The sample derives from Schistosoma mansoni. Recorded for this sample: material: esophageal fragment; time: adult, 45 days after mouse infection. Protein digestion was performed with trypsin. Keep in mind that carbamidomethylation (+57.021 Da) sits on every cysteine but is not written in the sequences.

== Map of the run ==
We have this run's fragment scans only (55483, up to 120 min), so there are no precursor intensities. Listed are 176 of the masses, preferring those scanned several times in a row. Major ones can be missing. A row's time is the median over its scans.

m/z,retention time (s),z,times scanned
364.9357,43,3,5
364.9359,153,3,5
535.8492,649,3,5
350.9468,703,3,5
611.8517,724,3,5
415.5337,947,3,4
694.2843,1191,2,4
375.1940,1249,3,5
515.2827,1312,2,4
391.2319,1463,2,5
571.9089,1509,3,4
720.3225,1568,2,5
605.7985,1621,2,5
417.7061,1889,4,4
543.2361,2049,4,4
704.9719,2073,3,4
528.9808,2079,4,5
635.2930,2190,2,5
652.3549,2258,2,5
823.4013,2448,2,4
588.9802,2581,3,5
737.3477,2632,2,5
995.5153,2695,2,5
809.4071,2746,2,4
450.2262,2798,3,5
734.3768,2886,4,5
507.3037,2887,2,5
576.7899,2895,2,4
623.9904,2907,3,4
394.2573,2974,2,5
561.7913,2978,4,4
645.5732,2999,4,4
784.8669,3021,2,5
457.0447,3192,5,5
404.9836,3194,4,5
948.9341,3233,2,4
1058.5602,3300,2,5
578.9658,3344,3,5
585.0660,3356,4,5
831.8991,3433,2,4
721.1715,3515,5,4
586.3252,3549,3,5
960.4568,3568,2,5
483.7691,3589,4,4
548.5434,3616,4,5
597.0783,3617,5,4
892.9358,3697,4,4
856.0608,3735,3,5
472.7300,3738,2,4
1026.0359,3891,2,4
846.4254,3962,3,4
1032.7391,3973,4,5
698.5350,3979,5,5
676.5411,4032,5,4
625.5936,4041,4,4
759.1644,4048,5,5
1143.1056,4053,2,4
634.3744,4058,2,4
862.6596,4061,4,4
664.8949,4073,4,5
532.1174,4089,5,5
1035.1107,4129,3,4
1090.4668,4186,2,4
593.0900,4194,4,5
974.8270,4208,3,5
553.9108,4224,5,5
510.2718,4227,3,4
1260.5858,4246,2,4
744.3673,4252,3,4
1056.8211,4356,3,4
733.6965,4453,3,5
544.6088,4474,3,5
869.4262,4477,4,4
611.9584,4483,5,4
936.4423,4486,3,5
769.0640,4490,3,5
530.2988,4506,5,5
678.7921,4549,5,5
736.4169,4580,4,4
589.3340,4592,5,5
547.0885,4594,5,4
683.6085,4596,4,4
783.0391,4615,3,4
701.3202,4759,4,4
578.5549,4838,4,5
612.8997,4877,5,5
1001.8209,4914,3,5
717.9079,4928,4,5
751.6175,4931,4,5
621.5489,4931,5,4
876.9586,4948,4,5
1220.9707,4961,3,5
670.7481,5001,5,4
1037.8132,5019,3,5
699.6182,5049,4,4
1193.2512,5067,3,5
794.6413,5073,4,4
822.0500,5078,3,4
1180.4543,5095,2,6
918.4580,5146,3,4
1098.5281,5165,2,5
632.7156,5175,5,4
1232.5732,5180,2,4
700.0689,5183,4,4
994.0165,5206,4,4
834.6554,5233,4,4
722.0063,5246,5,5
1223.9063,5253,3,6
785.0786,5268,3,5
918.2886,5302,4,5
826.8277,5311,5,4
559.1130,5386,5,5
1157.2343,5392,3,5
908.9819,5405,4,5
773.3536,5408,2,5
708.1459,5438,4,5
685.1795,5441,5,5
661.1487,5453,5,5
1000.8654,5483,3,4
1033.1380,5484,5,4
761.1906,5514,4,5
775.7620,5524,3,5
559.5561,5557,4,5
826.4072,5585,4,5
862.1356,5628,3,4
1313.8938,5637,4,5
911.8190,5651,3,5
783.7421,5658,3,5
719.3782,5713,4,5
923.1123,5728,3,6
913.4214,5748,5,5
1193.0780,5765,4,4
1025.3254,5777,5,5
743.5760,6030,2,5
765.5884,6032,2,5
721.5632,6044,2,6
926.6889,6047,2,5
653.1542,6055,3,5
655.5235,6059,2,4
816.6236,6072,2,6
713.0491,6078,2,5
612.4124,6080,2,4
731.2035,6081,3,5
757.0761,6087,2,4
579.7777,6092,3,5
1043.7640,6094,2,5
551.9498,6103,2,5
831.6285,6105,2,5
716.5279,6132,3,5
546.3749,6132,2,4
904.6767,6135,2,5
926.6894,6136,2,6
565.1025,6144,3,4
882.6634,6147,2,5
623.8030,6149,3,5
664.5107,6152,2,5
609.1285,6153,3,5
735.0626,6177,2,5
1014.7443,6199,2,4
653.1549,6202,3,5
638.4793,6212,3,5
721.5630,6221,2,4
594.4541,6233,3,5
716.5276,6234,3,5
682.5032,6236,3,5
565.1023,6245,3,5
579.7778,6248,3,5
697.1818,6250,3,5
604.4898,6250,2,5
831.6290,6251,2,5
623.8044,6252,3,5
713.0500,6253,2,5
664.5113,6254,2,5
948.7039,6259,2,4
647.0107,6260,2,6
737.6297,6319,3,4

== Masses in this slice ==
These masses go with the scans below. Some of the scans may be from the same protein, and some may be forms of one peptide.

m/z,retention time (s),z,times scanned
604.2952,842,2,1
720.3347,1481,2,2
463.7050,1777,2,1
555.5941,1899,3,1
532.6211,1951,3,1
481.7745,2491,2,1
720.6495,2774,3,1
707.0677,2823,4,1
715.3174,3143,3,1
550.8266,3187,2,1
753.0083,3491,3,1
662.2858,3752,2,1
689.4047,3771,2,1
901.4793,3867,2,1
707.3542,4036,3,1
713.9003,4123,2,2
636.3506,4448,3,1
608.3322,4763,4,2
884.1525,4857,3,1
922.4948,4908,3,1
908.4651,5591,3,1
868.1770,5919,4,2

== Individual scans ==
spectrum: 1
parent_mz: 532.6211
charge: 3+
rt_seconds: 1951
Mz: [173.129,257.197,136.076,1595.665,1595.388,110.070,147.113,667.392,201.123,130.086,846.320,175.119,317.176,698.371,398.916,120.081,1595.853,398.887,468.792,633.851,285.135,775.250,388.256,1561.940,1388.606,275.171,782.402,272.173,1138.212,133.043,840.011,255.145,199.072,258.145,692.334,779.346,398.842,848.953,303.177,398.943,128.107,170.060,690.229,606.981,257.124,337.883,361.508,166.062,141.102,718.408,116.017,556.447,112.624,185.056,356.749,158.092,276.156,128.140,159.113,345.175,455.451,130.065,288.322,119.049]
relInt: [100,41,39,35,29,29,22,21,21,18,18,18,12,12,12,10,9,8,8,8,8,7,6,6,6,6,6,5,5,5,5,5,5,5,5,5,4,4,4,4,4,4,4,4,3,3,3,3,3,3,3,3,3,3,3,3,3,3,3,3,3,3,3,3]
Plausible peptides:
* SIESQDIRPQVAPR [0.90]
Fragment ions: y1-NH3+ at 158.092; a2+ at 173.129; y1+ at 175.119; b2+ at 201.123; y2-NH3+ at 255.145; y2+ at 272.173; y8++ at 468.792; y11++ at 633.851; y6+ at 667.392; y12++ at 698.371; parent+ at 1595.853

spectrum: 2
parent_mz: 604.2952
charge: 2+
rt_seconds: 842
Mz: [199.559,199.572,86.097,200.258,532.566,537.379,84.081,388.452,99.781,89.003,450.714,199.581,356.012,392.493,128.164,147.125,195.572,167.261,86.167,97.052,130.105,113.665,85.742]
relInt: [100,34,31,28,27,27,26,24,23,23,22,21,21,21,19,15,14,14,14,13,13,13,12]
Plausible peptides: none found

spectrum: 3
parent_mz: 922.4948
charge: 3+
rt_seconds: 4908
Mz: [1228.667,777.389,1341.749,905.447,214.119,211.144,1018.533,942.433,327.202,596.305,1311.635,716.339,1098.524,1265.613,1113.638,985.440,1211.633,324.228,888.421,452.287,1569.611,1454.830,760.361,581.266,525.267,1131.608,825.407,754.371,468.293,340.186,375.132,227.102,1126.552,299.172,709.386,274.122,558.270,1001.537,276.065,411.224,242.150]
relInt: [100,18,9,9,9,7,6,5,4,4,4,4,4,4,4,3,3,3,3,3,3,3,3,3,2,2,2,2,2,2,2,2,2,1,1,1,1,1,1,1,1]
Plausible peptides:
* NVICAGTPELANALIPLIQPVGYARD [0.99]
Fragment ions: int. IP at 211.144; b2+ at 214.119; int. PE at 227.102; int. IQ at 242.150; int. IC at 274.122; int. LAN at 299.172; int. LIP at 324.228; b3+ at 327.202; int. PEL at 340.186; int. PELA at 411.224; int. PLIQ at 452.287; int. PELAN at 525.267; b5+ at 558.270; y5+ at 581.266; int. PELANA at 596.305; b7+ at 716.339; y7-NH3+ at 760.361; y7+ at 777.389; y8-NH3+ at 888.421; y8+ at 905.447; b9+ at 942.433; y9+ at 1018.533; b11+ at 1126.552; y10+ at 1131.608; y11-NH3+ at 1211.633; y11+ at 1228.667; b13+ at 1311.635; y12+ at 1341.749; y13+ at 1454.830

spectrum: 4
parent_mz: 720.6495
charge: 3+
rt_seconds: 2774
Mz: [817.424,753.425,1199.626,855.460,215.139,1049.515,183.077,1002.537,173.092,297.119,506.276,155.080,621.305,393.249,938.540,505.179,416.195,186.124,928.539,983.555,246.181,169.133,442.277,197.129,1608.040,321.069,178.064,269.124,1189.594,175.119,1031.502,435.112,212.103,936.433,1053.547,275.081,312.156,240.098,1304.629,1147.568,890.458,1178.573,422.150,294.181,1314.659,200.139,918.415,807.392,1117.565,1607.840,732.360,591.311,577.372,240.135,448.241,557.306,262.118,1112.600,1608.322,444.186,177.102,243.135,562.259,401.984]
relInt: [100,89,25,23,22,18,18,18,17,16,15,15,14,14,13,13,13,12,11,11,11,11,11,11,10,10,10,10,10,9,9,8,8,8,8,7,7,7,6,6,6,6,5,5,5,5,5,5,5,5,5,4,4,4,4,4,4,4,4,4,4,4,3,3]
Plausible peptides:
* EAGGFCCNFDGKPVDLM[Oxidation]AR [0.90]
Fragment ions: a2+ at 173.092; y1+ at 175.119; b2-H2O+ at 183.077; b3-H2O+ at 240.098; int. GGF at 262.118; b4-H2O+ at 297.119; int. PVD at 312.156; int. CNF at 422.150; int. CCN at 435.112; y4-CH4SO+ at 442.277; b5-H2O+ at 444.186; y4+ at 506.276; y5-CH4SO+ at 557.306; y5+ at 621.305; y7-CH4SO+ at 753.425; y7+ at 817.424; y9-CH4SO+ at 938.540; y9+ at 1002.537; y10+ at 1117.565

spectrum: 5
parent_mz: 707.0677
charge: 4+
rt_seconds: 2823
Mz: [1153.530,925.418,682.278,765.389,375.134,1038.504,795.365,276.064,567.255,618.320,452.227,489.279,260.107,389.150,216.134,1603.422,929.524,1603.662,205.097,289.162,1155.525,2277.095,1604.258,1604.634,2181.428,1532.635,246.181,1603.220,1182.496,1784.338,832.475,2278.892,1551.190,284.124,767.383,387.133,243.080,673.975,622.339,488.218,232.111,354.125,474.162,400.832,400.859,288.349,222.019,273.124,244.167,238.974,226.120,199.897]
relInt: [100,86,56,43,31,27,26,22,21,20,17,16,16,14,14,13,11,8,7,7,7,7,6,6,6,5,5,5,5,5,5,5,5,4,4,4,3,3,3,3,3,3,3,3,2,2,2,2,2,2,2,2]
Plausible peptides:
* ISKPYEYHTENFYDNELDDYNR [0.60]
Fragment ions: y2+ at 289.162; y3+ at 452.227; y4+ at 567.255; y5+ at 682.278; y6+ at 795.365

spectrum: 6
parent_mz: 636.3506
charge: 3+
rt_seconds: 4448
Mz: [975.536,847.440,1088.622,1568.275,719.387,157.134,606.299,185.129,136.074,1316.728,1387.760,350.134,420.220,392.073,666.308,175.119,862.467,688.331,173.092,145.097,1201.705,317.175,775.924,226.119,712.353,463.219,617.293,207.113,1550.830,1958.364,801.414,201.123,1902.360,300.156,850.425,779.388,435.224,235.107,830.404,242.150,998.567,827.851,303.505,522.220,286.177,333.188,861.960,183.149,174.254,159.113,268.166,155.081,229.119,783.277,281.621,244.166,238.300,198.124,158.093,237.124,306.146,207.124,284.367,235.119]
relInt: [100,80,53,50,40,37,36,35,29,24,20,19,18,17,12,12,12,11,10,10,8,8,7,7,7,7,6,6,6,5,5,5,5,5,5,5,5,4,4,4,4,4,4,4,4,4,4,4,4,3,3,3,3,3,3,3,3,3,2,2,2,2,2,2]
Plausible peptides:
* IATAYADLIKQLWSGTR [0.99]
Fragment ions: immonium Y at 136.074; int. AT-CO at 145.097; int. AT-H2O at 155.081; a2+ at 157.134; y1-NH3+ at 158.093; int. AT at 173.092; y1+ at 175.119; b2+ at 185.129; int. DL-CO at 201.123; int. AY-CO at 207.113; int. DL at 229.119; int. AY at 235.107; int. QL at 242.150; b3-H2O+ at 268.166; b3+ at 286.177; int. ADL at 300.156; int. AYA at 306.146; y3+ at 333.188; int. YAD at 350.134; y4+ at 420.220; int. YADL at 463.219; y5+ at 606.299; b7-H2O+ at 688.331; y6+ at 719.387; y13++ at 775.924; b8-H2O+ at 801.414; y7+ at 847.440; y15++ at 861.960; y8+ at 975.536; y9+ at 1088.622; y10+ at 1201.705; y11+ at 1316.728; y12+ at 1387.760; y13+ at 1550.830

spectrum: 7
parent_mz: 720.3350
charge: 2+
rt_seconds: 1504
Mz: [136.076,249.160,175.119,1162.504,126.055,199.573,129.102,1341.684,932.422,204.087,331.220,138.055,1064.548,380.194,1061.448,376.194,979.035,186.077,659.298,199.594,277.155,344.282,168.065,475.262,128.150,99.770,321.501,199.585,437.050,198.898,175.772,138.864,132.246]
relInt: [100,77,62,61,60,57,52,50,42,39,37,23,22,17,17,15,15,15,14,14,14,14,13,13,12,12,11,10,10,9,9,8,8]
Plausible peptides:
* YLTENNNDVNSR with an M+1 precursor [0.99]
Fragment ions: immonium Y at 136.076; y1+ at 175.119; a2+ at 249.160; b2+ at 277.155; y3+ at 376.194; y4+ at 475.262; y8+ at 932.422; y10+ at 1162.504

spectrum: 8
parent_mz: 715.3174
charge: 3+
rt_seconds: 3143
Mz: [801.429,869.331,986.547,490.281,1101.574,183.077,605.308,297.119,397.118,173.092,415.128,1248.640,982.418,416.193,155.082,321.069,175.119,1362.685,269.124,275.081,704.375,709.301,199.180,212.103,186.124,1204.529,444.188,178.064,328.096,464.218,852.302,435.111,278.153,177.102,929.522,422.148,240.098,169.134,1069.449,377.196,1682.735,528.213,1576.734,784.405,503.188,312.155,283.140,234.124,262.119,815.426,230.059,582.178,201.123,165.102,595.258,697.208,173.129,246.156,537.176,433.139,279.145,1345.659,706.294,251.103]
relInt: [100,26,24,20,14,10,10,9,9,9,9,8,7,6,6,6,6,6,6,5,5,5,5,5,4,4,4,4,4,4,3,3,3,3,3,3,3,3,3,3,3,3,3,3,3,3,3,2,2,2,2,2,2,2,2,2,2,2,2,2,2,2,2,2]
Compared with scan 4, the neutral mass is about 16.00 Da lighter. The peaks in common include that scan's y1+. Shifted by that mass: scan 4's y4+ to 490.281, y5+ to 605.308, y7+ to 801.429, y9+ to 986.547, y10+ to 1101.574.
Plausible peptides:
* EAGGFCCNFDGKPVDLMAR [0.99]
Fragment ions: a2+ at 173.092; y1+ at 175.119; b2-H2O+ at 183.077; int. GK at 186.124; int. NF-CO at 234.124; b3-H2O+ at 240.098; y2+ at 246.156; int. NF at 262.119; int. CN at 275.081; b4-H2O+ at 297.119; int. PVD at 312.155; int. CC at 321.069; y3+ at 377.196; int. CNF at 422.148; int. CCN at 435.111; b5-H2O+ at 444.188; y4+ at 490.281; int. CNFD at 537.176; int. FCCN at 582.178; y5+ at 605.308; y6+ at 704.375; y7-NH3+ at 784.405; y7+ at 801.429; y8+ at 929.522; y9+ at 986.547; y10+ at 1101.574; y11+ at 1248.640; y12-NH3+ at 1345.659; y12+ at 1362.685; y14+ at 1682.735

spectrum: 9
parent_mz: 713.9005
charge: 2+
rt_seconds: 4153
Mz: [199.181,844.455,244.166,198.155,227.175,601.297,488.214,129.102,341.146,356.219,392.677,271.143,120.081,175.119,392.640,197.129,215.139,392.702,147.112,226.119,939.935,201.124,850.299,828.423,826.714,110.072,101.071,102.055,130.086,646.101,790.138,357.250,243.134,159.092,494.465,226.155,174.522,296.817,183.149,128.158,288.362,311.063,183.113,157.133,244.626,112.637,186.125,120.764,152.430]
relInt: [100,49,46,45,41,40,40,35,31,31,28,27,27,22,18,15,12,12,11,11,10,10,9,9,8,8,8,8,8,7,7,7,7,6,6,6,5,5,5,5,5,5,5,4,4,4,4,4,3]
Plausible peptides:
* LIELNPQDFIPK [0.99]
Fragment ions: immonium Q at 101.071; immonium E at 102.055; immonium F at 120.081; y1-H2O+ at 129.102; y1-NH3+ at 130.086; y1+ at 147.112; a2+ at 199.181; y2-H2O+ at 226.155; b2+ at 227.175; y2+ at 244.166; int. PQD at 341.146; b3+ at 356.219; y3+ at 357.250; int. PQDF at 488.214; int. PQDFI at 601.297; y7+ at 844.455

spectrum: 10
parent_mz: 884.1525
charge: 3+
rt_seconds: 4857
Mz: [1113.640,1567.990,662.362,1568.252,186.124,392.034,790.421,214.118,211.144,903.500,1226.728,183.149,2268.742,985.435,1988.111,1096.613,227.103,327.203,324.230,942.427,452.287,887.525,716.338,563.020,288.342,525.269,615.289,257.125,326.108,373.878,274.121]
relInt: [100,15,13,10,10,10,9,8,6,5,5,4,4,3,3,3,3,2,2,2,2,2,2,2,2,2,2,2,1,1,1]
Compared with scan 3, this peptide measures about 115.03 Da lighter. Recurring here: that scan's b2+, b3+, b7+ and b9+. Shifted by that mass: scan 3's y7+ to 662.362 (y6+ here), y8+ to 790.421 (y7+ here), y9+ to 903.500 (y8+ here), y11+ to 1113.640 (y10+ here), y12+ to 1226.728 (y11+ here).
Plausible peptides:
* NVICAGTPELANALIPLIQPVGYAR [0.90]
Fragment ions: int. IP-CO at 183.149; a2+ at 186.124; int. IP at 211.144; b2+ at 214.118; int. PE at 227.103; int. ANA at 257.125; int. IC at 274.121; int. LIP at 324.230; b3+ at 327.203; int. PLIQ at 452.287; int. PELAN at 525.269; b6+ at 615.289; y6+ at 662.362; b7+ at 716.338; y7+ at 790.421; y8+ at 903.500; b9+ at 942.427; y10-NH3+ at 1096.613; y10+ at 1113.640; y11+ at 1226.728

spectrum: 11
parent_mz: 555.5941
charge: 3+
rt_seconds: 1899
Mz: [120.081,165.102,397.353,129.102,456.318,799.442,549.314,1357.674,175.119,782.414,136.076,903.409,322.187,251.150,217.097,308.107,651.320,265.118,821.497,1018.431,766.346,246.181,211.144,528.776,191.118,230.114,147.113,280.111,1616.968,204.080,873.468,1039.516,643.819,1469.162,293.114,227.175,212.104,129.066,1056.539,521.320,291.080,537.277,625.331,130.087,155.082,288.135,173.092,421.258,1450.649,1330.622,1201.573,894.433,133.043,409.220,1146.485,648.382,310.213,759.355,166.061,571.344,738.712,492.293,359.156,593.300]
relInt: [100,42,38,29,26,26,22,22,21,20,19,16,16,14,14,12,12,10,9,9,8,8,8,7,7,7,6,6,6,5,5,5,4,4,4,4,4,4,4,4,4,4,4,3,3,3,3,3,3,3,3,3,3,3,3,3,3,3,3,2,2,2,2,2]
Plausible peptides:
* IIYEQDHDNQSFR [0.99]
Fragment ions: immonium F at 120.081; immonium Y at 136.076; y1+ at 175.119; b2+ at 227.175; y2+ at 322.187; y3+ at 409.220; y4+ at 537.277; y5+ at 651.320; y6+ at 766.346; y7+ at 903.409; y8+ at 1018.431; y9+ at 1146.485

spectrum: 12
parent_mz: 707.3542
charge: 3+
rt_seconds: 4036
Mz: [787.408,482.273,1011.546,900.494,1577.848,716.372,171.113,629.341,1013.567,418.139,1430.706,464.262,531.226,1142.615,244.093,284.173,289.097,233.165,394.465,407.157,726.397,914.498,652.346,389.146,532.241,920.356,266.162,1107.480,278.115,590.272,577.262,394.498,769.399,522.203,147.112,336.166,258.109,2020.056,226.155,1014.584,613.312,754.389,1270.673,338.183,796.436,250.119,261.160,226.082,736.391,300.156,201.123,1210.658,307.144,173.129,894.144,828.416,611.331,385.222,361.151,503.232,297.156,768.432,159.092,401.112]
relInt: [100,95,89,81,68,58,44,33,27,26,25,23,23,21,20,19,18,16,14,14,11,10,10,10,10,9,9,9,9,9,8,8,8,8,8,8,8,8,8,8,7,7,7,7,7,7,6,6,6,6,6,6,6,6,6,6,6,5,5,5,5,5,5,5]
Plausible peptides:
* AVENYICQEILASFPTHK [0.99]
Fragment ions: y1+ at 147.112; b2+ at 171.113; int. EN-H2O at 226.082; int. EN at 244.093; int. NY-CO at 250.119; int. QE at 258.109; y2-H2O+ at 266.162; int. NY at 278.115; y2+ at 284.173; int. CQ at 289.097; b3+ at 300.156; int. PTH at 336.166; y3+ at 385.222; int. ENY-H2O at 389.146; int. ENY at 407.157; int. CQE at 418.139; y4-H2O+ at 464.262; y4+ at 482.273; int. ICQE at 531.226; b5+ at 577.262; y5-H2O+ at 611.331; y5+ at 629.341; y6+ at 716.372; y7-H2O+ at 769.399; y7+ at 787.408; y8+ at 900.494; y9+ at 1013.567; b9+ at 1107.480; y10+ at 1142.615; y11+ at 1270.673; y12+ at 1430.706

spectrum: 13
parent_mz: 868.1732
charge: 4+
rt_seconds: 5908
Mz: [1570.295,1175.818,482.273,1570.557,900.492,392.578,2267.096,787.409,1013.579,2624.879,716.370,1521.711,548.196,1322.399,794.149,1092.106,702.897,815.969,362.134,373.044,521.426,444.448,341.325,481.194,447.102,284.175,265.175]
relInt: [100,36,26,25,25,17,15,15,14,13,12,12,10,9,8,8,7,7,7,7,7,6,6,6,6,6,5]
Compared with scan 12, the neutral mass is about 1349.62 Da heavier. Shared peaks include scan 12's y2+, y4+, y6+, y7+, y8+ and y9+.
Plausible peptides:
* ESYADLVTEVDKAVENYICQEILASFPTHK [0.60]
Fragment ions: y2+ at 284.175; b3-H2O+ at 362.134; y4+ at 482.273; b5-H2O+ at 548.196; y6+ at 716.370; y7+ at 787.409; y8+ at 900.492; y9+ at 1013.579

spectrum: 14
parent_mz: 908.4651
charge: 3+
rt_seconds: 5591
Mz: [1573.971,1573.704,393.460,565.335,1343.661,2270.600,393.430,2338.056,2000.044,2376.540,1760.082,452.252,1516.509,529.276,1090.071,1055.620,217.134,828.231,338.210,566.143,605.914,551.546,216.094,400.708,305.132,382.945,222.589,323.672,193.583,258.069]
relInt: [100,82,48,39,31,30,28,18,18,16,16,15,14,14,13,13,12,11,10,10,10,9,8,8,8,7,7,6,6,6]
Plausible peptides:
* [Gln->pyro-Glu]-QLLNLMGVPFVNAPGEAEAQCAVLAK [0.60]
Fragment ions: b3+ at 338.210; b4+ at 452.252; b5+ at 565.335; y13+ at 1343.661

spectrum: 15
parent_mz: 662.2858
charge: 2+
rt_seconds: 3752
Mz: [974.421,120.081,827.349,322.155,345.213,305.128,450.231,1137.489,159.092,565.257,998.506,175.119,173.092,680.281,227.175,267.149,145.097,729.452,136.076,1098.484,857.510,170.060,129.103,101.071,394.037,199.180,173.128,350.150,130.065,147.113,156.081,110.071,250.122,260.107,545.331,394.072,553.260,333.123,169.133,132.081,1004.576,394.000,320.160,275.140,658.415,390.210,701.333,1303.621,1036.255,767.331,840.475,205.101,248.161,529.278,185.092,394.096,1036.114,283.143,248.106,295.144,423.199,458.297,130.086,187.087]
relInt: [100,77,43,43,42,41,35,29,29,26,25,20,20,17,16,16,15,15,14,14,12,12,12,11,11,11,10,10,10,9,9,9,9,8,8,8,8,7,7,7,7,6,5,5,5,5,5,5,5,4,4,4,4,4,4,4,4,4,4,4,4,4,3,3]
Plausible peptides:
* WYFFDDSSTR [0.99]
Fragment ions: immonium F at 120.081; immonium Y at 136.076; immonium W at 159.092; y1+ at 175.119; int. FF-CO at 267.149; int. FF at 295.144; a2+ at 322.155; b2+ at 350.150; y4+ at 450.231; y5+ at 565.257; y6+ at 680.281; y7+ at 827.349; y8+ at 974.421; y9+ at 1137.489
Likely interfering peptide: TAFFQALSIPTK/2 at m/z 662.37, with y1+ at 147.113; b2+ at 173.092; y2+ at 248.161; b3+ at 320.160; y3+ at 345.213; y4+ at 458.297; y5+ at 545.331; y6+ at 658.415; y7+ at 729.452; y8+ at 857.510; y9+ at 1004.576

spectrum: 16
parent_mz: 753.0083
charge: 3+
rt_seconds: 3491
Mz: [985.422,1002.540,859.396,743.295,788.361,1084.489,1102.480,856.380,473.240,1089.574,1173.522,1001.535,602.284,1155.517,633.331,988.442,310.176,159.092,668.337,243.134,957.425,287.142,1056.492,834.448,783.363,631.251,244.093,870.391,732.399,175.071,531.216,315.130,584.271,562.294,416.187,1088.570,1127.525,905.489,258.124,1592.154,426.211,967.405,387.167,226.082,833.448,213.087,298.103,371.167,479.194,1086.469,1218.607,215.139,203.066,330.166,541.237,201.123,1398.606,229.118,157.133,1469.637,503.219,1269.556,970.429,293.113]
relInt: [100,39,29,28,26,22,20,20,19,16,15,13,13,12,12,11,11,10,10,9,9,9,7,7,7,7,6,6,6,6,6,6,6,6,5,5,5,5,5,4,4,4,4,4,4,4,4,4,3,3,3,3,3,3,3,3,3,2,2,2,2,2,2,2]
Plausible peptides:
* DSDGRPDIEVANEAWEYYK [0.99]
Fragment ions: immonium W at 159.092; a2+ at 175.071; int. DI-CO at 201.123; b2+ at 203.066; int. PD at 213.087; int. IE-CO at 215.139; int. NE-H2O at 226.082; int. DI at 229.118; int. IE at 243.134; int. NE at 244.093; int. AW at 258.124; int. EY at 293.113; y2+ at 310.176; int. ANE at 315.130; int. EAW at 387.167; int. SDGR at 416.187; int. DGRP at 426.211; y3+ at 473.240; int. WEY at 479.194; a5+ at 503.219; b5+ at 531.216; y4-H2O+ at 584.271; y4+ at 602.284; b7+ at 743.295; y5+ at 788.361; b8+ at 856.380; y6+ at 859.396; a9+ at 957.425; b9-H2O+ at 967.405; y7-H2O+ at 970.429; b9+ at 985.422; y7+ at 988.442; a10+ at 1056.492; b10+ at 1084.489; y8+ at 1102.480; a11+ at 1127.525; b11+ at 1155.517; y9+ at 1173.522; b13+ at 1398.606; b14+ at 1469.637

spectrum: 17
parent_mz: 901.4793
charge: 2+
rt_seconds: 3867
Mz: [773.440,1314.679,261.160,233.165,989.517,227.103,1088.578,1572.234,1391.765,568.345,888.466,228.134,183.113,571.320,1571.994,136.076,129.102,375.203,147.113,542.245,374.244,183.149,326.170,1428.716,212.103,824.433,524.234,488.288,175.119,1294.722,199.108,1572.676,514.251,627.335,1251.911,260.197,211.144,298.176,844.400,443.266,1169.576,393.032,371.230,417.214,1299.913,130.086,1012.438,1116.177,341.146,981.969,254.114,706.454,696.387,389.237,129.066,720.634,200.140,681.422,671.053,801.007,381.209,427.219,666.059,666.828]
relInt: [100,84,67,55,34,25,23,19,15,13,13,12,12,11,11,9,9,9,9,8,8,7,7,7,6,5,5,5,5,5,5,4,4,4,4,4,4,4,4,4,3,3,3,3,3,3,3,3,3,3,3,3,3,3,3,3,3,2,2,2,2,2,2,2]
Plausible peptides:
* LFLNPEVTDPSSIELK [0.99]
Fragment ions: y1-H2O+ at 129.102; y1-NH3+ at 130.086; y1+ at 147.113; int. PE-CO at 199.108; int. LN-CO at 200.140; int. NP at 212.103; int. PE at 227.103; int. LN at 228.134; a2+ at 233.165; y2+ at 260.197; b2+ at 261.160; int. PEV at 326.170; int. NPE at 341.146; y3-H2O+ at 371.230; b3+ at 374.244; int. FLN at 375.203; y3+ at 389.237; int. PEVT at 427.219; b4+ at 488.288; int. PSSIE at 514.251; int. PEVTD at 542.245; int. PSSIEL at 627.335; y7+ at 773.440; y8+ at 888.466; y9+ at 989.517; y10+ at 1088.578; y12+ at 1314.679; y13+ at 1428.716

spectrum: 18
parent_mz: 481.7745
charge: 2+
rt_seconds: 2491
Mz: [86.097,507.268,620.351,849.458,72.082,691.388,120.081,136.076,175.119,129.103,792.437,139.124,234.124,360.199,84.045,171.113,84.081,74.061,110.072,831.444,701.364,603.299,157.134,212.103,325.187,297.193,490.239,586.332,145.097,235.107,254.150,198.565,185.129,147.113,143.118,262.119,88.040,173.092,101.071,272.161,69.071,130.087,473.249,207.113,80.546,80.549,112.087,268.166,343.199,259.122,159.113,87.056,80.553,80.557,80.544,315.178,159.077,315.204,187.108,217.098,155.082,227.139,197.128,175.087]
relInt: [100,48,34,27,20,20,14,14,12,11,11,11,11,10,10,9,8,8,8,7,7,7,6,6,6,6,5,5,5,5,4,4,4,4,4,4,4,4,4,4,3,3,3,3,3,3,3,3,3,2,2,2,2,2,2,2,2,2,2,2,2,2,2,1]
Plausible peptides: not identified

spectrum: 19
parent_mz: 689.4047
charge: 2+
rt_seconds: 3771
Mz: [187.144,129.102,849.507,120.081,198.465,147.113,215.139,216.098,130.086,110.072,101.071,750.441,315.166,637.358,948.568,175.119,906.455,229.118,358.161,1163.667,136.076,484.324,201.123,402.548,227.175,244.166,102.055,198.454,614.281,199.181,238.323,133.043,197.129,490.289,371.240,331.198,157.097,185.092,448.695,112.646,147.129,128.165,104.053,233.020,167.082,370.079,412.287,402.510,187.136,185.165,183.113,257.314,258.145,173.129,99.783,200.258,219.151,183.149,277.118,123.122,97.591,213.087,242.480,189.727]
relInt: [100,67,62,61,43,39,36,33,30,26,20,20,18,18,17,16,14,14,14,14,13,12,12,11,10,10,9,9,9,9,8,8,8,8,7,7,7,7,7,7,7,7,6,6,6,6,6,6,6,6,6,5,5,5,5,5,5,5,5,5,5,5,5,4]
Plausible peptides:
* TLTNVVLFETIK [0.99]
Fragment ions: immonium E at 102.055; immonium F at 120.081; y1-H2O+ at 129.102; y1-NH3+ at 130.086; y1+ at 147.113; a2+ at 187.144; b2-H2O+ at 197.129; b2+ at 215.139; int. TN at 216.098; int. FE at 277.118; int. TNV at 315.166; y4+ at 490.289; y5+ at 637.358; y6+ at 750.441; y7+ at 849.507; y8+ at 948.568; y10+ at 1163.667

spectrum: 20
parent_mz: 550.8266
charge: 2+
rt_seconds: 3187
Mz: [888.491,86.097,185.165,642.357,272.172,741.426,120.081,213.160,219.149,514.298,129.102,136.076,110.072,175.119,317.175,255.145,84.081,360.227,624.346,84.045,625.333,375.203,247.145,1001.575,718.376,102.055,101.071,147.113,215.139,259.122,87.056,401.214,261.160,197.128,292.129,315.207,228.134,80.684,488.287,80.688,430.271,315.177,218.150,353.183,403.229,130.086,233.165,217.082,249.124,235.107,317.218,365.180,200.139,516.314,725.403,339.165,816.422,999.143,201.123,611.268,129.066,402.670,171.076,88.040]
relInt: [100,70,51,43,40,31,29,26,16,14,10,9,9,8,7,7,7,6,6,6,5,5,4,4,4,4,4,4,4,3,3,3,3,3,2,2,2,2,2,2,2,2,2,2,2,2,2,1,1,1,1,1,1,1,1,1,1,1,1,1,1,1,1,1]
Plausible peptides:
* VIFVQLEPR [0.99]
Fragment ions: immonium E-H2O at 84.045; immonium L/I at 86.097; immonium Q at 101.071; immonium E at 102.055; immonium F at 120.081; y1+ at 175.119; a2+ at 185.165; int. VQ-CO at 200.139; b2+ at 213.160; int. FV-CO at 219.149; int. VQ at 228.134; int. IF-CO at 233.165; int. FV at 247.145; y2-NH3+ at 255.145; int. IF at 261.160; y2+ at 272.172; b3+ at 360.227; int. FVQ at 375.203; y3+ at 401.214; int. IFVQ at 488.287; y4+ at 514.298; y5-H2O+ at 624.346; y5-NH3+ at 625.333; y5+ at 642.357; y6+ at 741.426; y7+ at 888.491; y8+ at 1001.575

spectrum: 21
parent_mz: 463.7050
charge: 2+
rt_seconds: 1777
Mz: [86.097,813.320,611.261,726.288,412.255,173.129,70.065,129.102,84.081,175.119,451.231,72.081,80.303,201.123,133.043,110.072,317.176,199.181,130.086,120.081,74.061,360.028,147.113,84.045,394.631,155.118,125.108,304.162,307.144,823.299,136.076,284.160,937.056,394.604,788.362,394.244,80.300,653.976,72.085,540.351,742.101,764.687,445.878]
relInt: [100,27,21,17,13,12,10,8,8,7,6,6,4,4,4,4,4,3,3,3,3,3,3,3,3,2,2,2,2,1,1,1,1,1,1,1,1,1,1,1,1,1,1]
Plausible peptides:
* LSDCFER [0.99]
Fragment ions: immonium E-H2O at 84.045; immonium L/I at 86.097; immonium F at 120.081; immonium C(cam) at 133.043; a2+ at 173.129; y1+ at 175.119; b2+ at 201.123; y2+ at 304.162; y3+ at 451.231; y4+ at 611.261; y5+ at 726.288; y6+ at 813.320

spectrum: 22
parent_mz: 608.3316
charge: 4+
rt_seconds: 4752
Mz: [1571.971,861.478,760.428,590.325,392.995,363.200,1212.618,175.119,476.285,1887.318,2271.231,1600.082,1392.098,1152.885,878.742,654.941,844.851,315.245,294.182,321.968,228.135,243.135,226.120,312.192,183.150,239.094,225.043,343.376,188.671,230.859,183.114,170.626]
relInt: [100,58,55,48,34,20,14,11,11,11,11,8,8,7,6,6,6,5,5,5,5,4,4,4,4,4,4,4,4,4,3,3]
Plausible peptides:
* FHDKIDTLLEFPLTGLNLTSR [0.90]
Fragment ions: y1+ at 175.119; int. LN at 228.135; int. LE at 243.135; int. PLT-H2O at 294.182; int. PLT at 312.192; y3+ at 363.200; y4+ at 476.285; y5+ at 590.325; y7+ at 760.428; y8+ at 861.478; b10+ at 1212.618

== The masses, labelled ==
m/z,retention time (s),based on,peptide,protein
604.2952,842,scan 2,unknown,-
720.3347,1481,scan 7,YLTENNNDVNSR with an M+1 precursor,PH domain-containing protein (A0A5K4FD33)
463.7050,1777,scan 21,LSDCFER,Ubiquitin carboxyl-terminal hydrolase (A0A3Q0KLB4)
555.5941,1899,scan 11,IIYEQDHDNQSFR,PH domain-containing protein (A0A5K4FD33)
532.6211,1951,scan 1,SIESQDIRPQVAPR,PH domain-containing protein (A0A5K4FD33)
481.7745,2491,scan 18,unknown,-
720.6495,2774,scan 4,EAGGFCCNFDGKPVDLM[Oxidation]AR,Inositol-1-monophosphatase (A0A5K4FD47)
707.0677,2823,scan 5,ISKPYEYHTENFYDNELDDYNR (uncertain),"PH domain-containing protein (A0A5K4FD33), if the peptide is right"
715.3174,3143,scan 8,EAGGFCCNFDGKPVDLMAR,Inositol-1-monophosphatase (A0A5K4FD47)
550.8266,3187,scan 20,VIFVQLEPR,Ubiquitin carboxyl-terminal hydrolase (A0A3Q0KLB4)
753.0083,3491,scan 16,DSDGRPDIEVANEAWEYYK,Ubiquitin carboxyl-terminal hydrolase (A0A3Q0KLB4)
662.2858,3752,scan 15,WYFFDDSSTR,Ubiquitin carboxyl-terminal hydrolase (A0A3Q0KLB4)
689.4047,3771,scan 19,TLTNVVLFETIK,PH domain-containing protein (A0A5K4FD33)
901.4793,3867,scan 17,LFLNPEVTDPSSIELK,Flap endonuclease 1 (A0A5K4F9K2)
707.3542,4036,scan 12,AVENYICQEILASFPTHK,Inositol-1-monophosphatase (A0A5K4FD47)
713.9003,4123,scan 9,LIELNPQDFIPK,PH domain-containing protein (A0A5K4FD33)
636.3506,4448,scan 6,IATAYADLIKQLWSGTR,Ubiquitin carboxyl-terminal hydrolase (A0A3Q0KLB4)
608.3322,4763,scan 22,FHDKIDTLLEFPLTGLNLTSR,Ubiquitin carboxyl-terminal hydrolase (A0A3Q0KLB4)
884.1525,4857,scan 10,NVICAGTPELANALIPLIQPVGYAR,Inositol-1-monophosphatase (A0A5K4FD47)
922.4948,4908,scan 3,NVICAGTPELANALIPLIQPVGYARD,Inositol-1-monophosphatase (A0A5K4FD47)
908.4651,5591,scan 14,[Gln->pyro-Glu]-QLLNLMGVPFVNAPGEAEAQCAVLAK (uncertain),"Flap endonuclease 1 (A0A5K4F9K2), if the peptide is right"
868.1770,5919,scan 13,ESYADLVTEVDKAVENYICQEILASFPTHK (uncertain),"Inositol-1-monophosphatase (A0A5K4FD47), if the peptide is right"

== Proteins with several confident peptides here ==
- Scans 1, 7, 9, 11 and 19: 5 peptides of PH domain-containing protein (A0A5K4FD33). These scans cover residues 366-377, 1175-1187, 1272-1283, 1920-1933 and 1943-1954 of its 2626 residues. Scan 5 may belong here too.
- Scans 3, 4, 8, 10 and 12: 4 peptides of Inositol-1-monophosphatase (A0A5K4FD47). These scans cover residues 44-61 and 222-266 of its 266 residues. Scan 13 may belong here too.
- Scans 6, 15, 16, 20, 21 and 22: 6 peptides of Ubiquitin carboxyl-terminal hydrolase (A0A3Q0KLB4). These scans cover residues 209-217, 309-325, 380-398, 705-711, 761-781 and 822-831 of its 918 residues.